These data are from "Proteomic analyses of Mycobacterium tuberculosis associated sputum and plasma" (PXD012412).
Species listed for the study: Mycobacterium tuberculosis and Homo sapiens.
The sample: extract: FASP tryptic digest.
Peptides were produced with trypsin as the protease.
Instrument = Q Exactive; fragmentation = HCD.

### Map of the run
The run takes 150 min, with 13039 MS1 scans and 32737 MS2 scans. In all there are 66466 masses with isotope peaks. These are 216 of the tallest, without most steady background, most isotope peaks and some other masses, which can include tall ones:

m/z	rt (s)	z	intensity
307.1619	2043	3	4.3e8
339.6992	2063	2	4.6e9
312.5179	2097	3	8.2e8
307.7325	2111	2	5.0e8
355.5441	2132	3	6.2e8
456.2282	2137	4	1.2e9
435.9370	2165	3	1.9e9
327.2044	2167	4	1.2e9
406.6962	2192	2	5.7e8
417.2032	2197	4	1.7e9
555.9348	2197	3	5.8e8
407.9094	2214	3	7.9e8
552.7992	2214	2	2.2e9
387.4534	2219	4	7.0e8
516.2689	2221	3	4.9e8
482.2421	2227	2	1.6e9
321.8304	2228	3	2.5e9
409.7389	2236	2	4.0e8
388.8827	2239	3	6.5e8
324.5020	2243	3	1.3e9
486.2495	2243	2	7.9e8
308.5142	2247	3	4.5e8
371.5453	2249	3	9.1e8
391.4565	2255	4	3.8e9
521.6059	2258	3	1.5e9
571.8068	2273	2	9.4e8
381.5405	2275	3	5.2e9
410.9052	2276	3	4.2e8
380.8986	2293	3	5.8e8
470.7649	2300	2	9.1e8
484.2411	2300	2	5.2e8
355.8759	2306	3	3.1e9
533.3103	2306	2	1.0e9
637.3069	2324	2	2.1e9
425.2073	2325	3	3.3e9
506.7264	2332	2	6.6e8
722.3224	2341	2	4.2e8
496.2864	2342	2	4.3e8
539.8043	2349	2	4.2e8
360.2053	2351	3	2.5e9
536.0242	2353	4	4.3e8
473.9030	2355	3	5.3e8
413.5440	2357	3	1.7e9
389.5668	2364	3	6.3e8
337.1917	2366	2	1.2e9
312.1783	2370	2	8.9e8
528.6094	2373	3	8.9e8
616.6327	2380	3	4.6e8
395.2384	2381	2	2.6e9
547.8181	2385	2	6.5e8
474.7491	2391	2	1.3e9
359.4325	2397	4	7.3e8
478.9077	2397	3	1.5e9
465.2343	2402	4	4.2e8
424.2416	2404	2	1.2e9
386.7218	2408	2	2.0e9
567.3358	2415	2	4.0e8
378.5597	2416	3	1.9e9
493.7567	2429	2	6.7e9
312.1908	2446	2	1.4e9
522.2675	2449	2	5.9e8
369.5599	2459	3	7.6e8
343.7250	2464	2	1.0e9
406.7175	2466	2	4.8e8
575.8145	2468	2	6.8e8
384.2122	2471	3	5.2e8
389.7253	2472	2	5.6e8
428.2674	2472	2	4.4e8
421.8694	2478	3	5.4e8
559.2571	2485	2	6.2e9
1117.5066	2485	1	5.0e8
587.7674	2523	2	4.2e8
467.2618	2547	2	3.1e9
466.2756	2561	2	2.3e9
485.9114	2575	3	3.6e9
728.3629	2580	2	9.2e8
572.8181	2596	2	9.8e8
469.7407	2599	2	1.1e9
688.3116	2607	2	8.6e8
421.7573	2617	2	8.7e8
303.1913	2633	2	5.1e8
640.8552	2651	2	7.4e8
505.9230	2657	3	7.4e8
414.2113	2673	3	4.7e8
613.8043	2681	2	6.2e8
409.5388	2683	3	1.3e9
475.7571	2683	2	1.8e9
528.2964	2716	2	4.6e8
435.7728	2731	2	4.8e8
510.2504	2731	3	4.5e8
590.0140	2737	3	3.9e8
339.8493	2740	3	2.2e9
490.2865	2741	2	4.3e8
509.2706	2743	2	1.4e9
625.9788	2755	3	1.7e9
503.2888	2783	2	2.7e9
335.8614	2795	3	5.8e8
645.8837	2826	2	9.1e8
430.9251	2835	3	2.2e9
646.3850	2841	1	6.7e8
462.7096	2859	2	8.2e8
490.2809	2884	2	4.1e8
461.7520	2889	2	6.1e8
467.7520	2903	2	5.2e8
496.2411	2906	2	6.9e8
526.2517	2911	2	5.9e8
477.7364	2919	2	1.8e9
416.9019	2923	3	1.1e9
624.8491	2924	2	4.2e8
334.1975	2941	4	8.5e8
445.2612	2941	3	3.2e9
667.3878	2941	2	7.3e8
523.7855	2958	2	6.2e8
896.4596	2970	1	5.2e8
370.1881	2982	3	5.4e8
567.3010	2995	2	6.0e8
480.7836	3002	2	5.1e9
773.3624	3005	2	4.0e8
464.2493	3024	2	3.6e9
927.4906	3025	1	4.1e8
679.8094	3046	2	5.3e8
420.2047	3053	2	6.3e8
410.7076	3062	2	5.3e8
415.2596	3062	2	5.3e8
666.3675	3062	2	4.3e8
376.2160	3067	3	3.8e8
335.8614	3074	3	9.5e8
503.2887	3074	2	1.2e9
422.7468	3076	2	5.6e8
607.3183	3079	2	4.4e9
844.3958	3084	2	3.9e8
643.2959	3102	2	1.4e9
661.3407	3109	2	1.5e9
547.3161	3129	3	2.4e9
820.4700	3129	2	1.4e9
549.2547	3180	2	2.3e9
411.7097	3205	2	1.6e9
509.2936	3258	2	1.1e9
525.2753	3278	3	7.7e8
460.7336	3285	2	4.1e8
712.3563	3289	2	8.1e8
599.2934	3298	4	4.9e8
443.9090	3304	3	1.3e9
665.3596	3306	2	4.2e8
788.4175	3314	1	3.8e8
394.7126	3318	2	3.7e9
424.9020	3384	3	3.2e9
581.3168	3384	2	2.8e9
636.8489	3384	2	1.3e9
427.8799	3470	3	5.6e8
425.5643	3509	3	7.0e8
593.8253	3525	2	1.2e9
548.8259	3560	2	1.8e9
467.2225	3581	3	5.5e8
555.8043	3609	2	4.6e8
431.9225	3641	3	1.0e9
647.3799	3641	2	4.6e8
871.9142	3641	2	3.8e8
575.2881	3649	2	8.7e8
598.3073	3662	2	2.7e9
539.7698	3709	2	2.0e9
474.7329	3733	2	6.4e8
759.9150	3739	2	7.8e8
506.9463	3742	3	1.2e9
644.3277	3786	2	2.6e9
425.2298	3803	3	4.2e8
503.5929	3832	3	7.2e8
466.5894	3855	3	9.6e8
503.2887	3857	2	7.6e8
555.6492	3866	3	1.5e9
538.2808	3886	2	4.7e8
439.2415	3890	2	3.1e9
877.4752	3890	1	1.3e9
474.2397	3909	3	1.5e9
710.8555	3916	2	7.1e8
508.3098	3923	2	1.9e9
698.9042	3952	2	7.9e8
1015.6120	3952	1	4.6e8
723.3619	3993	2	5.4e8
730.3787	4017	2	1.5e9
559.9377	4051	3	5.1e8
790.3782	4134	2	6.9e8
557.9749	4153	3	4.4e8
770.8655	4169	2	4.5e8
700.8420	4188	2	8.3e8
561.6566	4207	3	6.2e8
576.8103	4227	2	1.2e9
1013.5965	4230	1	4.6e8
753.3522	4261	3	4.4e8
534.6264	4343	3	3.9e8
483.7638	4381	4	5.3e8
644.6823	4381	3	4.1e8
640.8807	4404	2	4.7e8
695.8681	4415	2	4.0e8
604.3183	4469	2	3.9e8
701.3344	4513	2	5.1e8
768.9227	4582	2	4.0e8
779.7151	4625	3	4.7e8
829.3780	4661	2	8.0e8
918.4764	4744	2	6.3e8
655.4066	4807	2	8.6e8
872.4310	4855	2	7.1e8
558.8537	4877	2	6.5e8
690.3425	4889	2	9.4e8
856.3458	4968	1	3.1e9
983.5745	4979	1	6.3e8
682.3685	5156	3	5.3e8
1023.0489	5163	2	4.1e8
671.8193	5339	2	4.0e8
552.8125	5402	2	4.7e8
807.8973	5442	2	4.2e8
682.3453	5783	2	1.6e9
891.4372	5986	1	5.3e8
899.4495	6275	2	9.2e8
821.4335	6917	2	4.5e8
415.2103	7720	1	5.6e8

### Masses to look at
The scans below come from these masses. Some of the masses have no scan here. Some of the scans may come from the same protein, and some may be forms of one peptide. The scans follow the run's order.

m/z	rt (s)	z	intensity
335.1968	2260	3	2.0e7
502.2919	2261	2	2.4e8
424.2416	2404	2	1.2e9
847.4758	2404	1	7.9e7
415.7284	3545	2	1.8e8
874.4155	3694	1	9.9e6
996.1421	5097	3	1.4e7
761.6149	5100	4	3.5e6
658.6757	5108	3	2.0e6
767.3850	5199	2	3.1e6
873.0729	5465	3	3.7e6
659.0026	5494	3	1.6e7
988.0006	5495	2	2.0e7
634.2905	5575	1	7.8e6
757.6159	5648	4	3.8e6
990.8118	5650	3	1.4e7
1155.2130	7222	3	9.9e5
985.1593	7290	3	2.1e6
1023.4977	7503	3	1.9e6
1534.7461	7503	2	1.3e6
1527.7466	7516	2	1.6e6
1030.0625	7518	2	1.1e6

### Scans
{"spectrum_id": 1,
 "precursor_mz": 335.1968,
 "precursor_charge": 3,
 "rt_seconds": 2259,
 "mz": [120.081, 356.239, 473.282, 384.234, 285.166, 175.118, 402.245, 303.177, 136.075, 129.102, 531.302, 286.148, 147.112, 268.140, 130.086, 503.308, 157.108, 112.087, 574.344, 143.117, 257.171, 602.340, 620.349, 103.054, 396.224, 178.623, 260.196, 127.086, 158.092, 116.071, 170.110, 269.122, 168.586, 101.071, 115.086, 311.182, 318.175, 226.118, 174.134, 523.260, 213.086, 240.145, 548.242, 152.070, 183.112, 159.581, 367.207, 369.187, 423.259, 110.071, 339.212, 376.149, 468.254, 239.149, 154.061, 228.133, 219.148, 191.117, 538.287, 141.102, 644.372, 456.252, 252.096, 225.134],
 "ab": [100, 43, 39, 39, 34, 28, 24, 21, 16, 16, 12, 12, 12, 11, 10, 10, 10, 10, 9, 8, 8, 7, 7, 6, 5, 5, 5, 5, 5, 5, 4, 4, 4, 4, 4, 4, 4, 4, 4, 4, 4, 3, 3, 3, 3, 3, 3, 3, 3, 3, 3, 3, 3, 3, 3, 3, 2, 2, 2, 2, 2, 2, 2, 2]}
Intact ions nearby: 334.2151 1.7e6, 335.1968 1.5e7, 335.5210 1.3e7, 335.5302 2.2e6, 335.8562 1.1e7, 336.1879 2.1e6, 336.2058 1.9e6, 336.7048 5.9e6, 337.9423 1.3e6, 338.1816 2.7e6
Best hit: RQVFAVQR (near certain)
Protein: Neutrophil elastase (ELANE, P08246)
Fragment ions:
y1 175.118
y2 303.177
y3 402.245
y4 473.282
y5 620.349
b2 285.166
b3 384.234
b4 531.302
b5 602.340
y1-H2O 157.108
y1-NH3 158.092
y2-NH3 286.148
y4-NH3 456.252
b2-NH3 268.140
b3-NH3 367.207
a2 257.171
a3 356.239
a4 503.308
a5 574.344
internal-QV 228.133
Imm-Q 101.071
Imm-R-NH3 112.087
Imm-F 120.081

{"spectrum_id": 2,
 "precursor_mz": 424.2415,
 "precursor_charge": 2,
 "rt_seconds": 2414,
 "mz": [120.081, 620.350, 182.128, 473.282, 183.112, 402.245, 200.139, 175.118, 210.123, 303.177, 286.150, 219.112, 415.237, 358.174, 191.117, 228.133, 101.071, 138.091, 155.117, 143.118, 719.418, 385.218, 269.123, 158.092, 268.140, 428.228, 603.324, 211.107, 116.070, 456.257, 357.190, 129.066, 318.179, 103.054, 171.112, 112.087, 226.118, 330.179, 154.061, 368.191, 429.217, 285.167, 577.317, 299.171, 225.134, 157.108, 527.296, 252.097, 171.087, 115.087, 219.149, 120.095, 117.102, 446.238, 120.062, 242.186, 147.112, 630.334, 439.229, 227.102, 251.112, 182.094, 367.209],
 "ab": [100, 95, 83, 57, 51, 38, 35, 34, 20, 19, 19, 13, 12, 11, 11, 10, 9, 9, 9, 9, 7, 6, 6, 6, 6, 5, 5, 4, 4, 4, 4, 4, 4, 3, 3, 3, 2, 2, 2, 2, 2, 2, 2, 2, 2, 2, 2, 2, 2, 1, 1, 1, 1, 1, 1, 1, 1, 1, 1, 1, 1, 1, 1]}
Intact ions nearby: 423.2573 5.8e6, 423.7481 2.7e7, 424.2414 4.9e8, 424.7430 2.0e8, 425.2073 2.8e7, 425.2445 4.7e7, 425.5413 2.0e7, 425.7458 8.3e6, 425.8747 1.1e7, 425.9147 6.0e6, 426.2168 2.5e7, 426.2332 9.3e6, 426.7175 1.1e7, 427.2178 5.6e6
Relative to scan 1, the neutral mass is about 156.10 Da lighter. The peaks in common include that scan's y1, y2, y3, y4 and y5. Moved by the same mass: scan 1's b3 to 228.133 (b2 here), b5 to 446.238 (b4 here).
Best hit: QVFAVQR (near certain)
Protein: Neutrophil elastase (ELANE, P08246)
Fragment ions:
y1 175.118
y2 303.177
y3 402.245
y4 473.282
y5 620.350
y6 719.418
b2 228.133
b4 446.238
y1-H2O 157.108
y1-NH3 158.092
y2-H2O 285.167
y2-NH3 286.150
y3-NH3 385.218
y4-NH3 456.257
y5-NH3 603.324
b2-H2O 210.123
b2-NH3 211.107
b3-H2O 357.190
b3-NH3 358.174
b4-H2O 428.228
b5-H2O 527.296
a1 101.071
a2 200.139
precursor-H2O++ 415.237
internal-AV-CO 143.118
internal-AV 171.112
internal-FA-CO 191.117
internal-FA 219.112
internal-AVQ 299.171
internal-VFA 318.179
Imm-R-NH3 112.087
Imm-F 120.081

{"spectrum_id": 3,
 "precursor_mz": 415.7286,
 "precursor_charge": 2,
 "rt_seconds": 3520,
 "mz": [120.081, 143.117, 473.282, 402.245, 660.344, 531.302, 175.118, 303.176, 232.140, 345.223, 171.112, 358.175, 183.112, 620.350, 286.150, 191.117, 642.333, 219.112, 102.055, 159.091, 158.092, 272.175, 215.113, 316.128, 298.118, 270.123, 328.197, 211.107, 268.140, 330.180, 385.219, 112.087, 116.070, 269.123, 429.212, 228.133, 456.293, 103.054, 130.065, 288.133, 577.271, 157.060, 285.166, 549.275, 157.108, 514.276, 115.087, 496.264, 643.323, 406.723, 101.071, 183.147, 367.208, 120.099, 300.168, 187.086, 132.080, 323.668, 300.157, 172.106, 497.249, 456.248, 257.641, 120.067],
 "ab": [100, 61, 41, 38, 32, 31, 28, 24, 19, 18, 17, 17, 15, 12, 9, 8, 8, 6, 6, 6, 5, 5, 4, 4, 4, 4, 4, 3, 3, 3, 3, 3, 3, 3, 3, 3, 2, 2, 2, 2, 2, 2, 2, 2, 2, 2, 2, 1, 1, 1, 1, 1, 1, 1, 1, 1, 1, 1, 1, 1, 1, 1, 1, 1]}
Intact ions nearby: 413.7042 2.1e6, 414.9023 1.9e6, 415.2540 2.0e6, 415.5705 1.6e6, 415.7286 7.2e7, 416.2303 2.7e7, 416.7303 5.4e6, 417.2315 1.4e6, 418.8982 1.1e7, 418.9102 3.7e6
Against scan 2, the neutral mass is about 17.03 Da lighter. Recurring here: scan 2's y1, y2, y3, y4 and y5. Shifted by that mass: scan 2's b2 to 211.107, b4 to 429.212.
Best hit: Q(-17.03)VFAVQR (likely)
Protein: Neutrophil elastase (ELANE, P08246), if the peptide is right
Fragment ions:
y1 175.118
y2 303.176
y3 402.245
y4 473.282
y5 620.350
b2 211.107
b3 358.175
b4 429.212
y1-H2O 157.108
y1-NH3 158.092
y2-H2O 285.166
y2-NH3 286.150
y3-NH3 385.219
a2 183.112
a3 330.180
precursor-H2O++ 406.723
internal-AV-CO 143.117
internal-AV 171.112
internal-FA-CO 191.117
internal-FA 219.112
internal-VQ 228.133
Imm-Q 101.071
Imm-R-NH3 112.087
Imm-F 120.081

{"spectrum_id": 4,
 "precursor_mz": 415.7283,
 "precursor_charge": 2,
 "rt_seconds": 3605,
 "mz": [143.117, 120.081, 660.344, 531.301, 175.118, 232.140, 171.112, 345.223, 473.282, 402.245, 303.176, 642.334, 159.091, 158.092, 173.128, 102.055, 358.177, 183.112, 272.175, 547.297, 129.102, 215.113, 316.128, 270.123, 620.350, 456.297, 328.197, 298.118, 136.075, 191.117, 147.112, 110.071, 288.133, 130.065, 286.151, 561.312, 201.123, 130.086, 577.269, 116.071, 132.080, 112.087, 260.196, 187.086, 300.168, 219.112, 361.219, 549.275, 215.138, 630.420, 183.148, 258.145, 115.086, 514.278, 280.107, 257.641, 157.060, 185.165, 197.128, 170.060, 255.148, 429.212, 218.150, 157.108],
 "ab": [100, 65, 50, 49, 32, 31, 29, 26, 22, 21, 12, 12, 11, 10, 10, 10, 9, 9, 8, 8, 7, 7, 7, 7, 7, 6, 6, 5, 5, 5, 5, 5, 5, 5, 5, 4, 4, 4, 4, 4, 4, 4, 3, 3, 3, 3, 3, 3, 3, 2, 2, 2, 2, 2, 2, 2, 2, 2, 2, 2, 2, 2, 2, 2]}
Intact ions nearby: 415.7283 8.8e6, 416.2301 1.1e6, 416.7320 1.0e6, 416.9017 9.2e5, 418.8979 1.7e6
Best hit: GLEWLGR (very likely)
Fragment ions:
y1 175.118
y2 232.140
y3 345.223
y4 531.301
y5 660.344
b2 171.112
y1-H2O 157.108
y1-NH3 158.092
y2-NH3 215.113
y3-NH3 328.197
y4-NH3 514.278
y4-NH3++ 257.641
y5-H2O 642.334
a2 143.117
internal-WL-CO 272.175
internal-EW-CO 288.133
internal-EW-H2O 298.118
internal-WL 300.168
internal-EW 316.128
internal-LEW 429.212
Imm-E 102.055
Imm-R-NH3 112.087
Imm-W 159.091

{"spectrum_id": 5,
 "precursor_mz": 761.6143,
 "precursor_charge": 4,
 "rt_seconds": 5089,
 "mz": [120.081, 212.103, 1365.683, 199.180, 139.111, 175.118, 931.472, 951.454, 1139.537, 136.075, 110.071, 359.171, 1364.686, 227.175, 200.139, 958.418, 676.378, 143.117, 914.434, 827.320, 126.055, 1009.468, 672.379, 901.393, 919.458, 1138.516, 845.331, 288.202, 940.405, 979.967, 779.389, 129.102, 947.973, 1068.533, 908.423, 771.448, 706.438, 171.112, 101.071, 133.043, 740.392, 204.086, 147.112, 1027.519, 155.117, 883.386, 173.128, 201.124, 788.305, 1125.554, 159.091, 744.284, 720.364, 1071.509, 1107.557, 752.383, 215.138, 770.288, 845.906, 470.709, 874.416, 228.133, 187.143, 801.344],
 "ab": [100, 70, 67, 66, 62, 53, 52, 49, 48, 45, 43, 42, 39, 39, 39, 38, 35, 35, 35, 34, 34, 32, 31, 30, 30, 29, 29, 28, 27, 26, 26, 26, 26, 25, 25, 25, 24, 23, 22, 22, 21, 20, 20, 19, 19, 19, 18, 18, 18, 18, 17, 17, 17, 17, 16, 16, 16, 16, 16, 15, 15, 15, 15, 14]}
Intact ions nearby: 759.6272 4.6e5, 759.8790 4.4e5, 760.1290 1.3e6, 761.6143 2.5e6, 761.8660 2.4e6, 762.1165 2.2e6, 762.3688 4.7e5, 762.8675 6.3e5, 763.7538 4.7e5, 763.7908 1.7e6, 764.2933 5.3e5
Best hit: GGH(+57.02)FC(+57.02)GATLIAPNFVM(+15.99)SAAHC(+57.02)VANVNVR (long shot)
Protein: Neutrophil elastase (ELANE, P08246), if the peptide is right
Fragment ions:
y1 175.118
y6 672.379
y7 771.448
y8 931.472
y9 1068.533
y15++ 845.906
y17++ 951.454
b7 744.284
b8 845.331
b9 958.418
b10 1071.509
y8-NH3 914.434
y17-CH4SO++ 919.458
b8-H2O 827.320
b9-H2O 940.405
b9-H2O++ 470.709
b17-H2O++ 908.423
internal-PNF 359.171
Imm-H 110.071
Imm-F 120.081
Imm-C(cam) 133.043

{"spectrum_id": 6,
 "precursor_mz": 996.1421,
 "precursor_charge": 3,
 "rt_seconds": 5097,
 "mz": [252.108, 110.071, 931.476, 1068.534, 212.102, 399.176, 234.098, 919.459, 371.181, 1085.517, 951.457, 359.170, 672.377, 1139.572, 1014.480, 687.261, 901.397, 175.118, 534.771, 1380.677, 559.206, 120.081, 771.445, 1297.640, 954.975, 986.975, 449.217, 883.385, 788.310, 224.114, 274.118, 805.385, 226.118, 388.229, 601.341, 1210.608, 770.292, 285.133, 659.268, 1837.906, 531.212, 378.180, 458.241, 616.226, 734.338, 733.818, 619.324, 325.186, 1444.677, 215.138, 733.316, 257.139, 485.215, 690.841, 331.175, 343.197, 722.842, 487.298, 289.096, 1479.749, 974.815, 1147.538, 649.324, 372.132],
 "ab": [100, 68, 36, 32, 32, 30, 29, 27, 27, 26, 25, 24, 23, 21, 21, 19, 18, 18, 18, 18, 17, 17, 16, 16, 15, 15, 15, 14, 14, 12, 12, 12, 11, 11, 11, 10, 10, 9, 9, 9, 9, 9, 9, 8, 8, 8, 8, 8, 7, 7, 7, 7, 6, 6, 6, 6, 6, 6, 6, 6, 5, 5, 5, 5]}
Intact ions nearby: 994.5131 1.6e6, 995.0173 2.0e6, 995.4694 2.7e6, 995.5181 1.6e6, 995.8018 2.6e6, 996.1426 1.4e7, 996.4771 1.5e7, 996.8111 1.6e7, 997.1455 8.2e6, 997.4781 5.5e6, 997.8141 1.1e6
Best hit: GGHFC(+57.02)GATLIAPNFVM(+15.99)SAAHC(+57.02)VANVNVR (near certain)
Protein: Neutrophil elastase (ELANE, P08246)
Fragment ions:
y1 175.118
y3 388.229
y4 487.298
y5 601.341
y6 672.377
y7 771.445
y8 931.476
y9 1068.534
y9++ 534.771
y10 1139.572
y11 1210.608
y12 1297.640
y12++ 649.324
y13 1444.677
y13++ 722.842
y17++ 951.457
y18++ 986.975
b3 252.108
b4 399.176
b5 559.206
b6 616.226
b7 687.261
b8 788.310
b9 901.397
b10 1014.480
b11 1085.517
y13-CH4SO 1380.677
y13-CH4SO++ 690.841
y14-CH4SO 1479.749
y17-CH4SO 1837.906
y17-CH4SO++ 919.459
y18-CH4SO++ 954.975
b3-H2O 234.098
b9-H2O 883.385
a3 224.114
a4 371.181
a5 531.212
a7 659.268
precursor-CH4SO+++ 974.815
internal-PN 212.102
internal-TL 215.138
internal-HF-CO 257.139
internal-HF 285.133
internal-C(+57.02)GA 289.096
internal-GATL 343.197
internal-PNF 359.170
internal-PNFV 458.241
Imm-H 110.071
Imm-F 120.081

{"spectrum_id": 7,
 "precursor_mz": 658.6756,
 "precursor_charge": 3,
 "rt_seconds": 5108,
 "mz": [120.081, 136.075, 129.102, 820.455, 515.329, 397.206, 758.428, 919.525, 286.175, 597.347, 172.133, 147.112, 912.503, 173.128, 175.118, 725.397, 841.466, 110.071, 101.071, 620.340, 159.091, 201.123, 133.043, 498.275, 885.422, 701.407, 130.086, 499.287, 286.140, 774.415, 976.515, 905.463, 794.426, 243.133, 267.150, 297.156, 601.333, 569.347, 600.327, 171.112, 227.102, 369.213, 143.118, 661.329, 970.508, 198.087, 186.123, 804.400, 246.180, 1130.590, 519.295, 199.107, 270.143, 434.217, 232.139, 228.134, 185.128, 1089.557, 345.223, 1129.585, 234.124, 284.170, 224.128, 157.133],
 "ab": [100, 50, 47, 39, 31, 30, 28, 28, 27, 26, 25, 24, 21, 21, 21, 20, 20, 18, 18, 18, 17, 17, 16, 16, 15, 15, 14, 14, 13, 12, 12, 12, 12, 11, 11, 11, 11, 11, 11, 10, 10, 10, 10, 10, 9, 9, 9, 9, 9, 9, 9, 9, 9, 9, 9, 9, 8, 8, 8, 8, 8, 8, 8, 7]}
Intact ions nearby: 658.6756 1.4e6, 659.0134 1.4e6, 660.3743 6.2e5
Best hit: RLGNGVQC(+57.02)LAM(+15.99)GWGLLGR (near certain)
Protein: Neutrophil elastase (ELANE, P08246)
Fragment ions:
y1 175.118
y2 232.139
y3 345.223
y5 515.329
y6 701.407
y7 758.428
y8 905.463
b5 498.275
b6 597.347
b7 725.397
y8-CH4SO 841.466
y9-CH4SO 912.503
b8-H2O++ 434.217
a6 569.347
Imm-Q 101.071
Imm-C(cam) 133.043
Imm-W 159.091

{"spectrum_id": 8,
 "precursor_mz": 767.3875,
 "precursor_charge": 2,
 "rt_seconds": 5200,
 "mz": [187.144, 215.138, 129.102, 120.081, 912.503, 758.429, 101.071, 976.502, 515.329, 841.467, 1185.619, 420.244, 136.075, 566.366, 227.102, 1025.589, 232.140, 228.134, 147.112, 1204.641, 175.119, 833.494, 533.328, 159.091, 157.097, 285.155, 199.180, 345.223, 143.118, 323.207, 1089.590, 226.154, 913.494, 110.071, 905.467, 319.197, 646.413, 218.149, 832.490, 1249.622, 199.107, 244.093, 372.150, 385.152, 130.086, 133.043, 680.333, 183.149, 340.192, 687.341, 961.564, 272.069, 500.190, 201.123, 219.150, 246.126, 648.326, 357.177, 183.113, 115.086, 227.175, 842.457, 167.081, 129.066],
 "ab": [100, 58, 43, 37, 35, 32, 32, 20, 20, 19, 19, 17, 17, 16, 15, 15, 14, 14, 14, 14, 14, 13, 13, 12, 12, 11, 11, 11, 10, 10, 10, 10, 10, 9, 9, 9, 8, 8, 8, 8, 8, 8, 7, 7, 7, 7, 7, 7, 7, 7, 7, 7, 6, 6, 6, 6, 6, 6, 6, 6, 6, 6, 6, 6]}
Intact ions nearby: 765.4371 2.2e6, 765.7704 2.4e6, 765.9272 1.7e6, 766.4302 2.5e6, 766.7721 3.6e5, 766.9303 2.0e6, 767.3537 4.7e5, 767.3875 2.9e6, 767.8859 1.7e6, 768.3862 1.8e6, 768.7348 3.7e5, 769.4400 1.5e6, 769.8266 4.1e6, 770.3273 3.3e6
Against scan 7, this peptide measures about 440.24 Da lighter. Recurring here: scan 7's y1, y2, y3, y5, y7 and y8. Moved by the same mass: that scan's b6 to 157.097 (b2 here), b7 to 285.155 (b3 here).
Best hit: GVQC(+57.02)LAM(+15.99)GWGLLGR (near certain)
Protein: Neutrophil elastase (ELANE, P08246)
Fragment ions:
y1 175.119
y2 232.140
y3 345.223
y5 515.329
y7 758.429
y8 905.467
y9 976.502
y10 1089.590
y11 1249.622
b2 157.097
b3 285.155
y8-CH4SO 841.467
y9-CH4SO 912.503
y10-CH4SO 1025.589
y11-CH4SO 1185.619
a2 129.102
Imm-Q 101.071
Imm-C(cam) 133.043
Imm-W 159.091

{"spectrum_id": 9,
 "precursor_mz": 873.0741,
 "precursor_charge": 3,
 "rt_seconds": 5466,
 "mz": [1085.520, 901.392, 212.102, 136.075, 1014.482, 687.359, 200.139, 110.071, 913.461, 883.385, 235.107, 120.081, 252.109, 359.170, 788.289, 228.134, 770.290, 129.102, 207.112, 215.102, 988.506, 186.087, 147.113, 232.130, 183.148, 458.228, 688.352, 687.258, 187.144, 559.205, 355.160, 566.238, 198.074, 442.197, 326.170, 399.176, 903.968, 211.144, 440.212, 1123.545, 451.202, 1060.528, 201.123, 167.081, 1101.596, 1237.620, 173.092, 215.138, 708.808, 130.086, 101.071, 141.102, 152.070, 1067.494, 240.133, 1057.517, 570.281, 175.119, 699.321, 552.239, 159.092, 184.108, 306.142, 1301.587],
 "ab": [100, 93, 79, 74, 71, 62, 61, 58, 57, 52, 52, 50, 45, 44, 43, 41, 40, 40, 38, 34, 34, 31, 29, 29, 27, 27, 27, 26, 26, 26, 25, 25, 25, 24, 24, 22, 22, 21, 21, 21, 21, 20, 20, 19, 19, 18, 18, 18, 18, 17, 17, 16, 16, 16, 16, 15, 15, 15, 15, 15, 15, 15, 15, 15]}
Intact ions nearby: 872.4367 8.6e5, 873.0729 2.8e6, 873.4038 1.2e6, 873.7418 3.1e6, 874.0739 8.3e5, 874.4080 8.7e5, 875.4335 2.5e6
Against scan 6, this peptide measures about 369.20 Da lighter. Shared peaks include that scan's b3, b4, b5, b7, b9, b10 and b11. Moved by the same mass: that scan's y5 to 232.130 (y2 here), y9 to 699.321 (y6 here).
Best hit: GGHFC(+57.02)GATLIAPNFVM(+15.99)SAAHC(+57.02)VANV (very likely)
Protein: Neutrophil elastase (ELANE, P08246)
Fragment ions:
y2 232.130
y6 699.321
b3 252.109
b4 399.176
b5 559.205
b7 687.258
b9 901.392
b9++ 451.202
b10 1014.482
b11 1085.520
y2-NH3 215.102
b8-H2O 770.290
b9-H2O 883.385
b9-H2O++ 442.197
b11-H2O 1067.494
a11 1057.517
internal-PNF 359.170
Imm-H 110.071
Imm-F 120.081

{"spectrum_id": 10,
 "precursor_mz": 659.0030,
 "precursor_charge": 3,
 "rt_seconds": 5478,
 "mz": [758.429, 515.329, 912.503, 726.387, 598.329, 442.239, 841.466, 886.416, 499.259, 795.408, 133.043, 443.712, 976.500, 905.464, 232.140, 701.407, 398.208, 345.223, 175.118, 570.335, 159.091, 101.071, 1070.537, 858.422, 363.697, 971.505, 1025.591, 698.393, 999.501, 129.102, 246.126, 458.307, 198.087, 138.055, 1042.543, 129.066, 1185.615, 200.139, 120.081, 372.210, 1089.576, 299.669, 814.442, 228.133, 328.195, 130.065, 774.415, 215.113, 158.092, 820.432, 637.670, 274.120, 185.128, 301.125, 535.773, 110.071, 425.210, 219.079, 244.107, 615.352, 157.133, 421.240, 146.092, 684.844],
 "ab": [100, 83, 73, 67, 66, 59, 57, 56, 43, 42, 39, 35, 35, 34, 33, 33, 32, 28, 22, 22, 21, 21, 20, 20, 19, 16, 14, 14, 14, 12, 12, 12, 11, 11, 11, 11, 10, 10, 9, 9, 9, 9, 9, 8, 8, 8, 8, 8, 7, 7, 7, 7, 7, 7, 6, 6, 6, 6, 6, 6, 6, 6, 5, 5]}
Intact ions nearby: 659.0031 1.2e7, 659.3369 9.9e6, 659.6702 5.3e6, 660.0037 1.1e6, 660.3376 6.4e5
Against scan 7, this peptide measures about 0.98 Da heavier. Recurring here: that scan's y1, y2, y3, y5, y6, y7 and y8. Shifted by that mass: scan 7's b5 to 499.259, b6 to 598.329, b7 to 726.387.
Best hit: RLGN(+0.98)GVQC(+57.02)LAM(+15.99)GWGLLGR (very likely)
Protein: Neutrophil elastase (ELANE, P08246)
Fragment ions:
y1 175.118
y2 232.140
y3 345.223
y4 458.307
y5 515.329
y6 701.407
y7 758.429
y8 905.464
y9 976.500
y10 1089.576
b4 442.239
b5 499.259
b6 598.329
b6++ 299.669
b7 726.387
b7++ 363.697
b8 886.416
b8++ 443.712
b9 999.501
b10 1070.537
b10++ 535.773
y1-NH3 158.092
y2-NH3 215.113
y3-NH3 328.195
y8-CH4SO 841.466
y9-CH4SO 912.503
y10-CH4SO 1025.591
y11-CH4SO 1185.615
b4-NH3 425.210
a6 570.335
a7 698.393
a8 858.422
a9 971.505
a10 1042.543
precursor-CH4SO+++ 637.670
internal-LA-CO 157.133
internal-LA 185.128
internal-VQ-CO 200.139
internal-AM(+15.99) 219.079
internal-VQ 228.133
internal-GW 244.107
internal-C(+57.02)L-CO 246.126
internal-C(+57.02)L 274.120
Imm-Q 101.071
Imm-C(cam) 133.043
Imm-W 159.091

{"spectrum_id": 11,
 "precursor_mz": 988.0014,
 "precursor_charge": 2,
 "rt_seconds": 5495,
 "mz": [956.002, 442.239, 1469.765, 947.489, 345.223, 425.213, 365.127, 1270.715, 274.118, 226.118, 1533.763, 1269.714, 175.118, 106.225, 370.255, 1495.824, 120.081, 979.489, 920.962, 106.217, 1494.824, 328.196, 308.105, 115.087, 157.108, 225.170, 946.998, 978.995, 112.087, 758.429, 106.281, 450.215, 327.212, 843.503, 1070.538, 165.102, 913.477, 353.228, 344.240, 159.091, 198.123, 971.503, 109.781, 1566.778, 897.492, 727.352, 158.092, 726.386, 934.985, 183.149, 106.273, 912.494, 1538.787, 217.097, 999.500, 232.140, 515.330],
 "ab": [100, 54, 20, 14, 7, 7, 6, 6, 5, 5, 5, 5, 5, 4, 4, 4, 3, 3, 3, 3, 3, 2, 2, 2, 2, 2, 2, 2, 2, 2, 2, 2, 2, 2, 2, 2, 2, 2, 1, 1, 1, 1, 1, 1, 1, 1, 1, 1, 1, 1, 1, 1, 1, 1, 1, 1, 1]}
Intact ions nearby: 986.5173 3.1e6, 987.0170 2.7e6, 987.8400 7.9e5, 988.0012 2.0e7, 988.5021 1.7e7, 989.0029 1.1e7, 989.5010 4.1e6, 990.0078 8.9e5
Same neutral mass as scan 10, in a different charge state and at about the same time. Shared peaks include scan 10's b7, b9, b10, y1, y2, y3, y5 and y7.
Best hit: RLGN(+0.98)GVQC(+57.02)LAM(+15.99)GWGLLGR (near certain)
Protein: Neutrophil elastase (ELANE, P08246)
Fragment ions:
y1 175.118
y2 232.140
y3 345.223
y5 515.330
y7 758.429
y14 1533.763
b3 327.212
b4 442.239
b7 726.386
b9 999.500
b10 1070.538
y1-H2O 157.108
y1-NH3 158.092
y3-NH3 328.196
y14-CH4SO 1469.765
b4-NH3 425.213
b15-CH4SO 1566.778
a9 971.503
precursor-CH4SO++ 956.002
precursor-H2O++ 978.995
precursor-NH3++ 979.489
Imm-R-NH3 112.087
Imm-W 159.091

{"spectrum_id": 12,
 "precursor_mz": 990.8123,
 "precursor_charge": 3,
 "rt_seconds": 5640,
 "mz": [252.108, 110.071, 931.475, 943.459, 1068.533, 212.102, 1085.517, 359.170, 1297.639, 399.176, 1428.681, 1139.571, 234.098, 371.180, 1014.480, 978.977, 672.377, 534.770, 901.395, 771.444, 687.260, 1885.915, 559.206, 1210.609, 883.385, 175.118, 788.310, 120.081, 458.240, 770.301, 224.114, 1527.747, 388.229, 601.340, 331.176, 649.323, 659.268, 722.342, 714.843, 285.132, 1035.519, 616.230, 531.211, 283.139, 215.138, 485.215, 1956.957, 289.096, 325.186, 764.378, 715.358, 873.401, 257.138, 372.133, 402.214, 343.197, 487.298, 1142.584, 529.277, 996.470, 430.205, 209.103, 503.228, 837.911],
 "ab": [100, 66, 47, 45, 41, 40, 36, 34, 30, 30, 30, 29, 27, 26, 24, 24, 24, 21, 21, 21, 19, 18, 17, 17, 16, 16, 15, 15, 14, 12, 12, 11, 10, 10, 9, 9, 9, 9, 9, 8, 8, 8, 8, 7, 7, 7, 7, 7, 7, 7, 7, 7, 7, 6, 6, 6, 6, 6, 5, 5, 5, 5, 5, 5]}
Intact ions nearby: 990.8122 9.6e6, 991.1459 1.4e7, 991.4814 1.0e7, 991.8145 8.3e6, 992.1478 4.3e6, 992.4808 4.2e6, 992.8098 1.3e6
Relative to scan 6, the neutral mass is about 15.99 Da lighter. The peaks in common include scan 6's y7, y8, y9, y9++, y10, y11, y12 and y12++. Moved by the same mass, divided by the ion's charge: that scan's y13 to 1428.681, y13++ to 714.843, y17++ to 943.459, y18++ to 978.977.
Best hit: GGHFC(+57.02)GATLIAPNFVMSAAHC(+57.02)VANVNVR (near certain)
Protein: Neutrophil elastase (ELANE, P08246)
Fragment ions:
y1 175.118
y3 388.229
y4 487.298
y5 601.340
y6 672.377
y7 771.444
y8 931.475
y9 1068.533
y9++ 534.770
y10 1139.571
y11 1210.609
y12 1297.639
y12++ 649.323
y13 1428.681
y13++ 714.843
y14 1527.747
y14++ 764.378
y15++ 837.911
y17 1885.915
y17++ 943.459
y18 1956.957
y18++ 978.977
y19++ 1035.519
y21++ 1142.584
b3 252.108
b4 399.176
b5 559.206
b6 616.230
b7 687.260
b8 788.310
b9 901.395
b10 1014.480
b11 1085.517
b14++ 722.342
b3-H2O 234.098
b8-H2O 770.301
b9-H2O 883.385
b10-H2O 996.470
a3 224.114
a4 371.180
a5 531.211
a7 659.268
a9 873.401
internal-AH 209.103
internal-PN 212.102
internal-TL 215.138
internal-HF-CO 257.138
internal-APN 283.139
internal-HF 285.132
internal-C(+57.02)GA 289.096
internal-GATL 343.197
internal-PNF 359.170
internal-APNF 430.205
internal-PNFV 458.240
Imm-H 110.071
Imm-F 120.081

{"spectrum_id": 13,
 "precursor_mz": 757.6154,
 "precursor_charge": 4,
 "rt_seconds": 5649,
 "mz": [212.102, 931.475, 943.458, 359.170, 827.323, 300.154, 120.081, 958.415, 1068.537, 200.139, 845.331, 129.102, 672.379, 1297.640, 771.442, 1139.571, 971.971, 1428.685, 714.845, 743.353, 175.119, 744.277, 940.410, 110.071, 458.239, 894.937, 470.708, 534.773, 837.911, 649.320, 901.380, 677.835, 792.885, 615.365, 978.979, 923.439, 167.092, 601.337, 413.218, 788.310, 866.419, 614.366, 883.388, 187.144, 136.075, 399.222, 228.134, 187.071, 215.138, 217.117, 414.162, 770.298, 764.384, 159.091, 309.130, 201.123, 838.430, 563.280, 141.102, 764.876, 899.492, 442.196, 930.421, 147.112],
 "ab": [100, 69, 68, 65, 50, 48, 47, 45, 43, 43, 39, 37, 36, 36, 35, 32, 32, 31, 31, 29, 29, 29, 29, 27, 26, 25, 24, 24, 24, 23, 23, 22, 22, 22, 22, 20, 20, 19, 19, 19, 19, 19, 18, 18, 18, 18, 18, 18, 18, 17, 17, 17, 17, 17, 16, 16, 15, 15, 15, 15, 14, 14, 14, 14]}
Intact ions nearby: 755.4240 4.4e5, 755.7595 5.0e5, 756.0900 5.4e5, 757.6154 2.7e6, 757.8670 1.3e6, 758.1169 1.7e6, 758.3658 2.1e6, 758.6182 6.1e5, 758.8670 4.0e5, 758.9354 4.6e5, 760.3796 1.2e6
Against scan 12, the neutral mass is about 57.02 Da heavier. Shared peaks include scan 12's y12, y12++, y13, y13++, y14++, y15++, y17++ and y18++. Shifted by that mass: scan 12's b3 to 309.130, b7 to 744.277, b8 to 845.331, b9 to 958.415.
Best hit: GGH(+57.02)FC(+57.02)GATLIAPNFVMSAAHC(+57.02)VANVNVR (toss-up) / (+57.02)-GGHFC(+57.02)GATLIAPNFVMSAAHC(+57.02)VANVNVR (long shot)
These differ only in where the modification sits.
Protein: Neutrophil elastase (ELANE, P08246), if the peptide is right
Fragment ions (first sequence):
y1 175.119
y5 601.337
y6 672.379
y7 771.442
y8 931.475
y9 1068.537
y9++ 534.773
y10 1139.571
y12 1297.640
y12++ 649.320
y13 1428.685
y13++ 714.845
y14++ 764.384
y15++ 837.911
y16++ 894.937
y17++ 943.458
y18++ 978.979
b3 309.130
b7 744.277
b8 845.331
b9 958.415
b8-H2O 827.323
b8-H2O++ 414.162
b9-H2O 940.410
b9-H2O++ 470.708
a9 930.421
internal-TL-CO 187.144
internal-PN 212.102
internal-TL 215.138
internal-PNF 359.170
internal-PNFV 458.239
Imm-H 110.071
Imm-F 120.081

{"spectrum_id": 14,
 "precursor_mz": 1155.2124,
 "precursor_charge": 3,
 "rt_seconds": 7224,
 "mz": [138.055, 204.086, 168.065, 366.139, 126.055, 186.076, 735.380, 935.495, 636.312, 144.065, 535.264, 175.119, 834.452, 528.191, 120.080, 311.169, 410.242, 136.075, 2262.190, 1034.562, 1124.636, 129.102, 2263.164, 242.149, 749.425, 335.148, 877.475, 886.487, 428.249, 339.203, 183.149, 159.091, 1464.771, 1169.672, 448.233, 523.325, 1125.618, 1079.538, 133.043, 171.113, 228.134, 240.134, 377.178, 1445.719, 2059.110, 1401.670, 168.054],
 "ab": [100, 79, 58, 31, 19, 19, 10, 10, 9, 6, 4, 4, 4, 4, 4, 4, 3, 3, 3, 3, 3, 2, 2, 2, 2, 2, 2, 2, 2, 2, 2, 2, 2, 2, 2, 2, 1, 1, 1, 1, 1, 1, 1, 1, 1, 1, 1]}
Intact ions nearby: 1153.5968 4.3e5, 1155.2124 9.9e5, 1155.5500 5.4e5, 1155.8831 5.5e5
Best hit: GIASVLQELNVTVVTSLC(+57.02)R carrying about 1403 Da of N-glycan of unsettled composition, taking the precursor as the M+1 isotope peak (very likely)
Protein: Neutrophil elastase (ELANE, P08246)
Fragment ions:
y1 175.119
y2 335.148
y3 448.233
y4 535.264
y5 636.312
y6 735.380
y7 834.452
y8 935.495
y9 1034.562
b2 171.113
b3 242.149
b5 428.249
b11 1124.636
b4-H2O 311.169
b5-H2O 410.242
b6-H2O 523.325
ox HexNAc fragment 138.055
ox HexNAc fragment 144.065
ox HexNAc-2H2O 168.065
ox HexNAc-H2O 186.076
ox HexNAc 204.086
ox HexHexNAc 366.139
ox Hex2HexNAc 528.191
Y0 2059.110
Y1 2262.190
internal-LN 228.134
Imm-C(cam) 133.043

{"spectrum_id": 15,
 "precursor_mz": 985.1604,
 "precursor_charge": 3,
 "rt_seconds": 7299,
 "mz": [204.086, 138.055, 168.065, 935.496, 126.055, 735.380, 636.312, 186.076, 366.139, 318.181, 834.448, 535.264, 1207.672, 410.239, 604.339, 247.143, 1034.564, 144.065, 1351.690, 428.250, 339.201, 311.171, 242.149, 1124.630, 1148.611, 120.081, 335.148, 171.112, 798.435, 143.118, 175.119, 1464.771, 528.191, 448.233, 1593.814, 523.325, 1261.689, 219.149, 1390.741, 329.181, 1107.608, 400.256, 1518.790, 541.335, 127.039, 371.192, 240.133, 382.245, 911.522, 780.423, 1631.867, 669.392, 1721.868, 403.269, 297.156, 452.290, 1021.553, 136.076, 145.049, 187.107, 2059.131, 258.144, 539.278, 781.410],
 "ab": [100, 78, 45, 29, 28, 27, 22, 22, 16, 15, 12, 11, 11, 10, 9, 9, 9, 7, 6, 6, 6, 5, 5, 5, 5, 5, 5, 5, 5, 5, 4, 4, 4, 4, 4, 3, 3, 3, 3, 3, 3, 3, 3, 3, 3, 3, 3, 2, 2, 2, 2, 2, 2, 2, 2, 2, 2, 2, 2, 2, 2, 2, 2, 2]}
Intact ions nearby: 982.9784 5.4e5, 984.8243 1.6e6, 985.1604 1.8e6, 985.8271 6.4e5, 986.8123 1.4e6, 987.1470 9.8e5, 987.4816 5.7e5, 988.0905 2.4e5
Best hit: no peptide assigned

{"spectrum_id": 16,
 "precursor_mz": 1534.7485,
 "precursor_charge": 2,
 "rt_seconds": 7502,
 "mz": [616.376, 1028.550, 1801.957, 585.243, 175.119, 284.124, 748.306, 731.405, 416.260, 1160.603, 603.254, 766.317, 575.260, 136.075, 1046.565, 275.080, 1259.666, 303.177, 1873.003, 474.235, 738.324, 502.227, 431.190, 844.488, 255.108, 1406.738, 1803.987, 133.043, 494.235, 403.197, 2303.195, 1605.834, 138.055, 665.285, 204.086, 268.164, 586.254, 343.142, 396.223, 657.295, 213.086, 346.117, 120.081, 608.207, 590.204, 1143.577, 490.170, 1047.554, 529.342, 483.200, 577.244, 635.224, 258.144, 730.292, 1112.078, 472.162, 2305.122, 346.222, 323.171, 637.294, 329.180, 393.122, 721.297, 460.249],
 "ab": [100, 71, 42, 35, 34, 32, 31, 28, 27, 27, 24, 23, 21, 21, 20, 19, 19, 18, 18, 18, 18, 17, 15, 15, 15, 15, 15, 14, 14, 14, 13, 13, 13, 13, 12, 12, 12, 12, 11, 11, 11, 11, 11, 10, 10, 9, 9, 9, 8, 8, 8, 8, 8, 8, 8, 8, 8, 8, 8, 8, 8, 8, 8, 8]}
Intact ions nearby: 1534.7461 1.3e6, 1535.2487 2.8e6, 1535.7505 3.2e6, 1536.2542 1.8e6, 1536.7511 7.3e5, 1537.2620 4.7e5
Best hit: GGC(+57.02)ASGLYPDAFAPVAQFVNW(+15.99)IDSIIQR (very likely)
Protein: Neutrophil elastase (ELANE, P08246)
Fragment ions:
y1 175.119
y2 303.177
y3 416.260
y4 529.342
y5 616.376
y6 731.405
y7 844.488
y8 1046.565
y9 1160.603
y10 1259.666
y11 1406.738
y13 1605.834
y15 1801.957
y16 1873.003
y20 2303.195
b3 275.080
b4 346.117
b6 490.170
b7 603.254
b8 766.317
y8-H2O 1028.550
y9-NH3 1143.577
b6-H2O 472.162
b7-H2O 585.243
b8-H2O 748.306
a7 575.260
a8 738.324
internal-PD 213.086
internal-SGL 258.144
internal-APV 268.164
internal-PDA 284.124
internal-ASGL 329.180
internal-PVAQ 396.223
internal-W(+15.99)ID 431.190
internal-PDAFA 502.227
Imm-F 120.081
Imm-C(cam) 133.043
Imm-Y 136.075

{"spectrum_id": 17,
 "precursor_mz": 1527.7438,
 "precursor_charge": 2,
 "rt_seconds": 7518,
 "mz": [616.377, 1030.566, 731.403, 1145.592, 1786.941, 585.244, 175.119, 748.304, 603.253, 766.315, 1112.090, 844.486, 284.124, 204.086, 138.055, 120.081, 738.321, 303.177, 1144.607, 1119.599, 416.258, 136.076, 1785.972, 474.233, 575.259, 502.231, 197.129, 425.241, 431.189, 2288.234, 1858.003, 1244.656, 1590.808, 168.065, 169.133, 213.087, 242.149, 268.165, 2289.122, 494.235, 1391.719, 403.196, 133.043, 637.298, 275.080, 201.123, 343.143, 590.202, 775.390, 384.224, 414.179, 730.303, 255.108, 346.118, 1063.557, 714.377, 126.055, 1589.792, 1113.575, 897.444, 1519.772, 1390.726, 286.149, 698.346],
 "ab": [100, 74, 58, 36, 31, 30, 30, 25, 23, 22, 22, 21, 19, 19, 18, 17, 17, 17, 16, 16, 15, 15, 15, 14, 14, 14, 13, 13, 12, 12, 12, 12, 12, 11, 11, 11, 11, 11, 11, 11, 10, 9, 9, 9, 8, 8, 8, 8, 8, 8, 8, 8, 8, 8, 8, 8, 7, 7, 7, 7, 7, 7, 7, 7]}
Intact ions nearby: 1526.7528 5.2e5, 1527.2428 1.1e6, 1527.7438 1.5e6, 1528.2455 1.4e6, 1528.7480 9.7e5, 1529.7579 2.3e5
Best hit: GGC(+57.02)ASGLYPDAFAPVAQFVN(+0.98)WIDSIIQR via the M+1 peak (very likely)
Protein: Neutrophil elastase (ELANE, P08246)
Fragment ions:
y1 175.119
y2 303.177
y3 416.258
y5 616.377
y6 731.403
y7 844.486
y8 1030.566
y9 1145.592
y10 1244.656
y11 1391.719
y12 1519.772
y13 1590.808
y15 1786.941
b3 275.080
b4 346.118
b7 603.253
b8 766.315
y2-NH3 286.149
y6-NH3 714.377
b7-H2O 585.244
b8-H2O 748.304
a7 575.259
a8 738.321
internal-PV-CO 169.133
internal-PV 197.129
internal-SI 201.123
internal-PD 213.087
internal-IQ 242.149
internal-APV 268.165
internal-PDA 284.124
internal-PDAF 431.189
internal-WIDS 502.231
Imm-F 120.081
Imm-C(cam) 133.043
Imm-Y 136.076

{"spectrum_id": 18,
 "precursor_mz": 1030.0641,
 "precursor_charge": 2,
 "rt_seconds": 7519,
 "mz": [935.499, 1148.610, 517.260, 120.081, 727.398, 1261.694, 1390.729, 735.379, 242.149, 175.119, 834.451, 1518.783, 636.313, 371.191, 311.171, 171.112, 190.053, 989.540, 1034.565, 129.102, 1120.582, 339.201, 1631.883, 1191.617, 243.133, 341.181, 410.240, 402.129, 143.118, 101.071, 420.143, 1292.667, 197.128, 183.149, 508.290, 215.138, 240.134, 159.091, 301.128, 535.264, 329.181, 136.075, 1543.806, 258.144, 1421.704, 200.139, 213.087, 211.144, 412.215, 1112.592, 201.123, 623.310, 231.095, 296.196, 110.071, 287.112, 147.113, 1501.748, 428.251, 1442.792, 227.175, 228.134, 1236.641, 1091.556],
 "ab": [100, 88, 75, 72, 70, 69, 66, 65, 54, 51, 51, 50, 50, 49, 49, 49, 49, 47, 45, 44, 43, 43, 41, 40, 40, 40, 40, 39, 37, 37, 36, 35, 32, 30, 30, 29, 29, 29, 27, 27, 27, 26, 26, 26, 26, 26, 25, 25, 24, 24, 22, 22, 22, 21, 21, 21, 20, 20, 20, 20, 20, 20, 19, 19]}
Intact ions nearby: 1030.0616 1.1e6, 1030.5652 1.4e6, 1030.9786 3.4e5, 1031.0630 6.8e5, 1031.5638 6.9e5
Best hit: GIASVLQELNVTVVTSLC(+57.02)R (near certain)
Protein: Neutrophil elastase (ELANE, P08246)
Fragment ions:
y1 175.119
y4 535.264
y5 636.313
y6 735.379
y7 834.451
y8 935.499
y9 1034.565
y10 1148.610
y11 1261.694
y12 1390.729
y13 1518.783
y14 1631.883
b2 171.112
b3 242.149
b4 329.181
b5 428.251
y4-H2O 517.260
y13-NH3 1501.748
b4-H2O 311.171
b5-H2O 410.240
a2 143.118
internal-LN-CO 200.139
internal-VT 201.123
internal-EL-CO 215.138
internal-LN 228.134
internal-ASV-H2O 240.134
internal-EL 243.133
internal-ASV 258.144
internal-LQE 371.191
Imm-Q 101.071

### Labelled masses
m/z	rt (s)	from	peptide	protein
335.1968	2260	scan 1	RQVFAVQR	ELANE
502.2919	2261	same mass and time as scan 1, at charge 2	RQVFAVQR	ELANE
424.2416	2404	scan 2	QVFAVQR	ELANE
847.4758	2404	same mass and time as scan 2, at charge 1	QVFAVQR	ELANE
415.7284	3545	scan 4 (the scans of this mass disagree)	GLEWLGR	-
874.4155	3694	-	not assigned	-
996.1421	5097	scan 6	GGHFC(+57.02)GATLIAPNFVM(+15.99)SAAHC(+57.02)VANVNVR	ELANE
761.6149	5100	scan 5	GGH(+57.02)FC(+57.02)GATLIAPNFVM(+15.99)SAAHC(+57.02)VANVNVR (only a guess)	ELANE, if the peptide is right
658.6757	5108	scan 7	RLGNGVQC(+57.02)LAM(+15.99)GWGLLGR	ELANE
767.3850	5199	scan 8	GVQC(+57.02)LAM(+15.99)GWGLLGR	ELANE
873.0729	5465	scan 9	GGHFC(+57.02)GATLIAPNFVM(+15.99)SAAHC(+57.02)VANV	ELANE
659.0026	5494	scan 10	RLGN(+0.98)GVQC(+57.02)LAM(+15.99)GWGLLGR	ELANE
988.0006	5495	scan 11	RLGN(+0.98)GVQC(+57.02)LAM(+15.99)GWGLLGR	ELANE
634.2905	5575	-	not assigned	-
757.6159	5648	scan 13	GGH(+57.02)FC(+57.02)GATLIAPNFVMSAAHC(+57.02)VANVNVR (uncertain)	ELANE, if the peptide is right
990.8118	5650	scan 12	GGHFC(+57.02)GATLIAPNFVMSAAHC(+57.02)VANVNVR	ELANE
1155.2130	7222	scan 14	GIASVLQELNVTVVTSLC(+57.02)R carrying about 1403 Da of N-glycan of unsettled composition, taking the precursor as the M+1 isotope peak	ELANE
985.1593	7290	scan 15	not assigned	-
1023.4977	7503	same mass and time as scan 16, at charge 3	GGC(+57.02)ASGLYPDAFAPVAQFVNW(+15.99)IDSIIQR	ELANE
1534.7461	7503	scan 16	GGC(+57.02)ASGLYPDAFAPVAQFVNW(+15.99)IDSIIQR	ELANE
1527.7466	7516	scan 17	GGC(+57.02)ASGLYPDAFAPVAQFVN(+0.98)WIDSIIQR via the M+1 peak	ELANE
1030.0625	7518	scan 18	GIASVLQELNVTVVTSLC(+57.02)R	ELANE

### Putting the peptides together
- Scans 1, 2, 6, 7, 8, 9, 10, 11, 12, 14, 16, 17 and 18: 8 peptides of Neutrophil elastase (ELANE, P08246). These scans cover residues 51-78, 96-103, 144-161, 164-182 and 221-248 of its 267 residues. Scans 3, 5 and 13 may belong here too.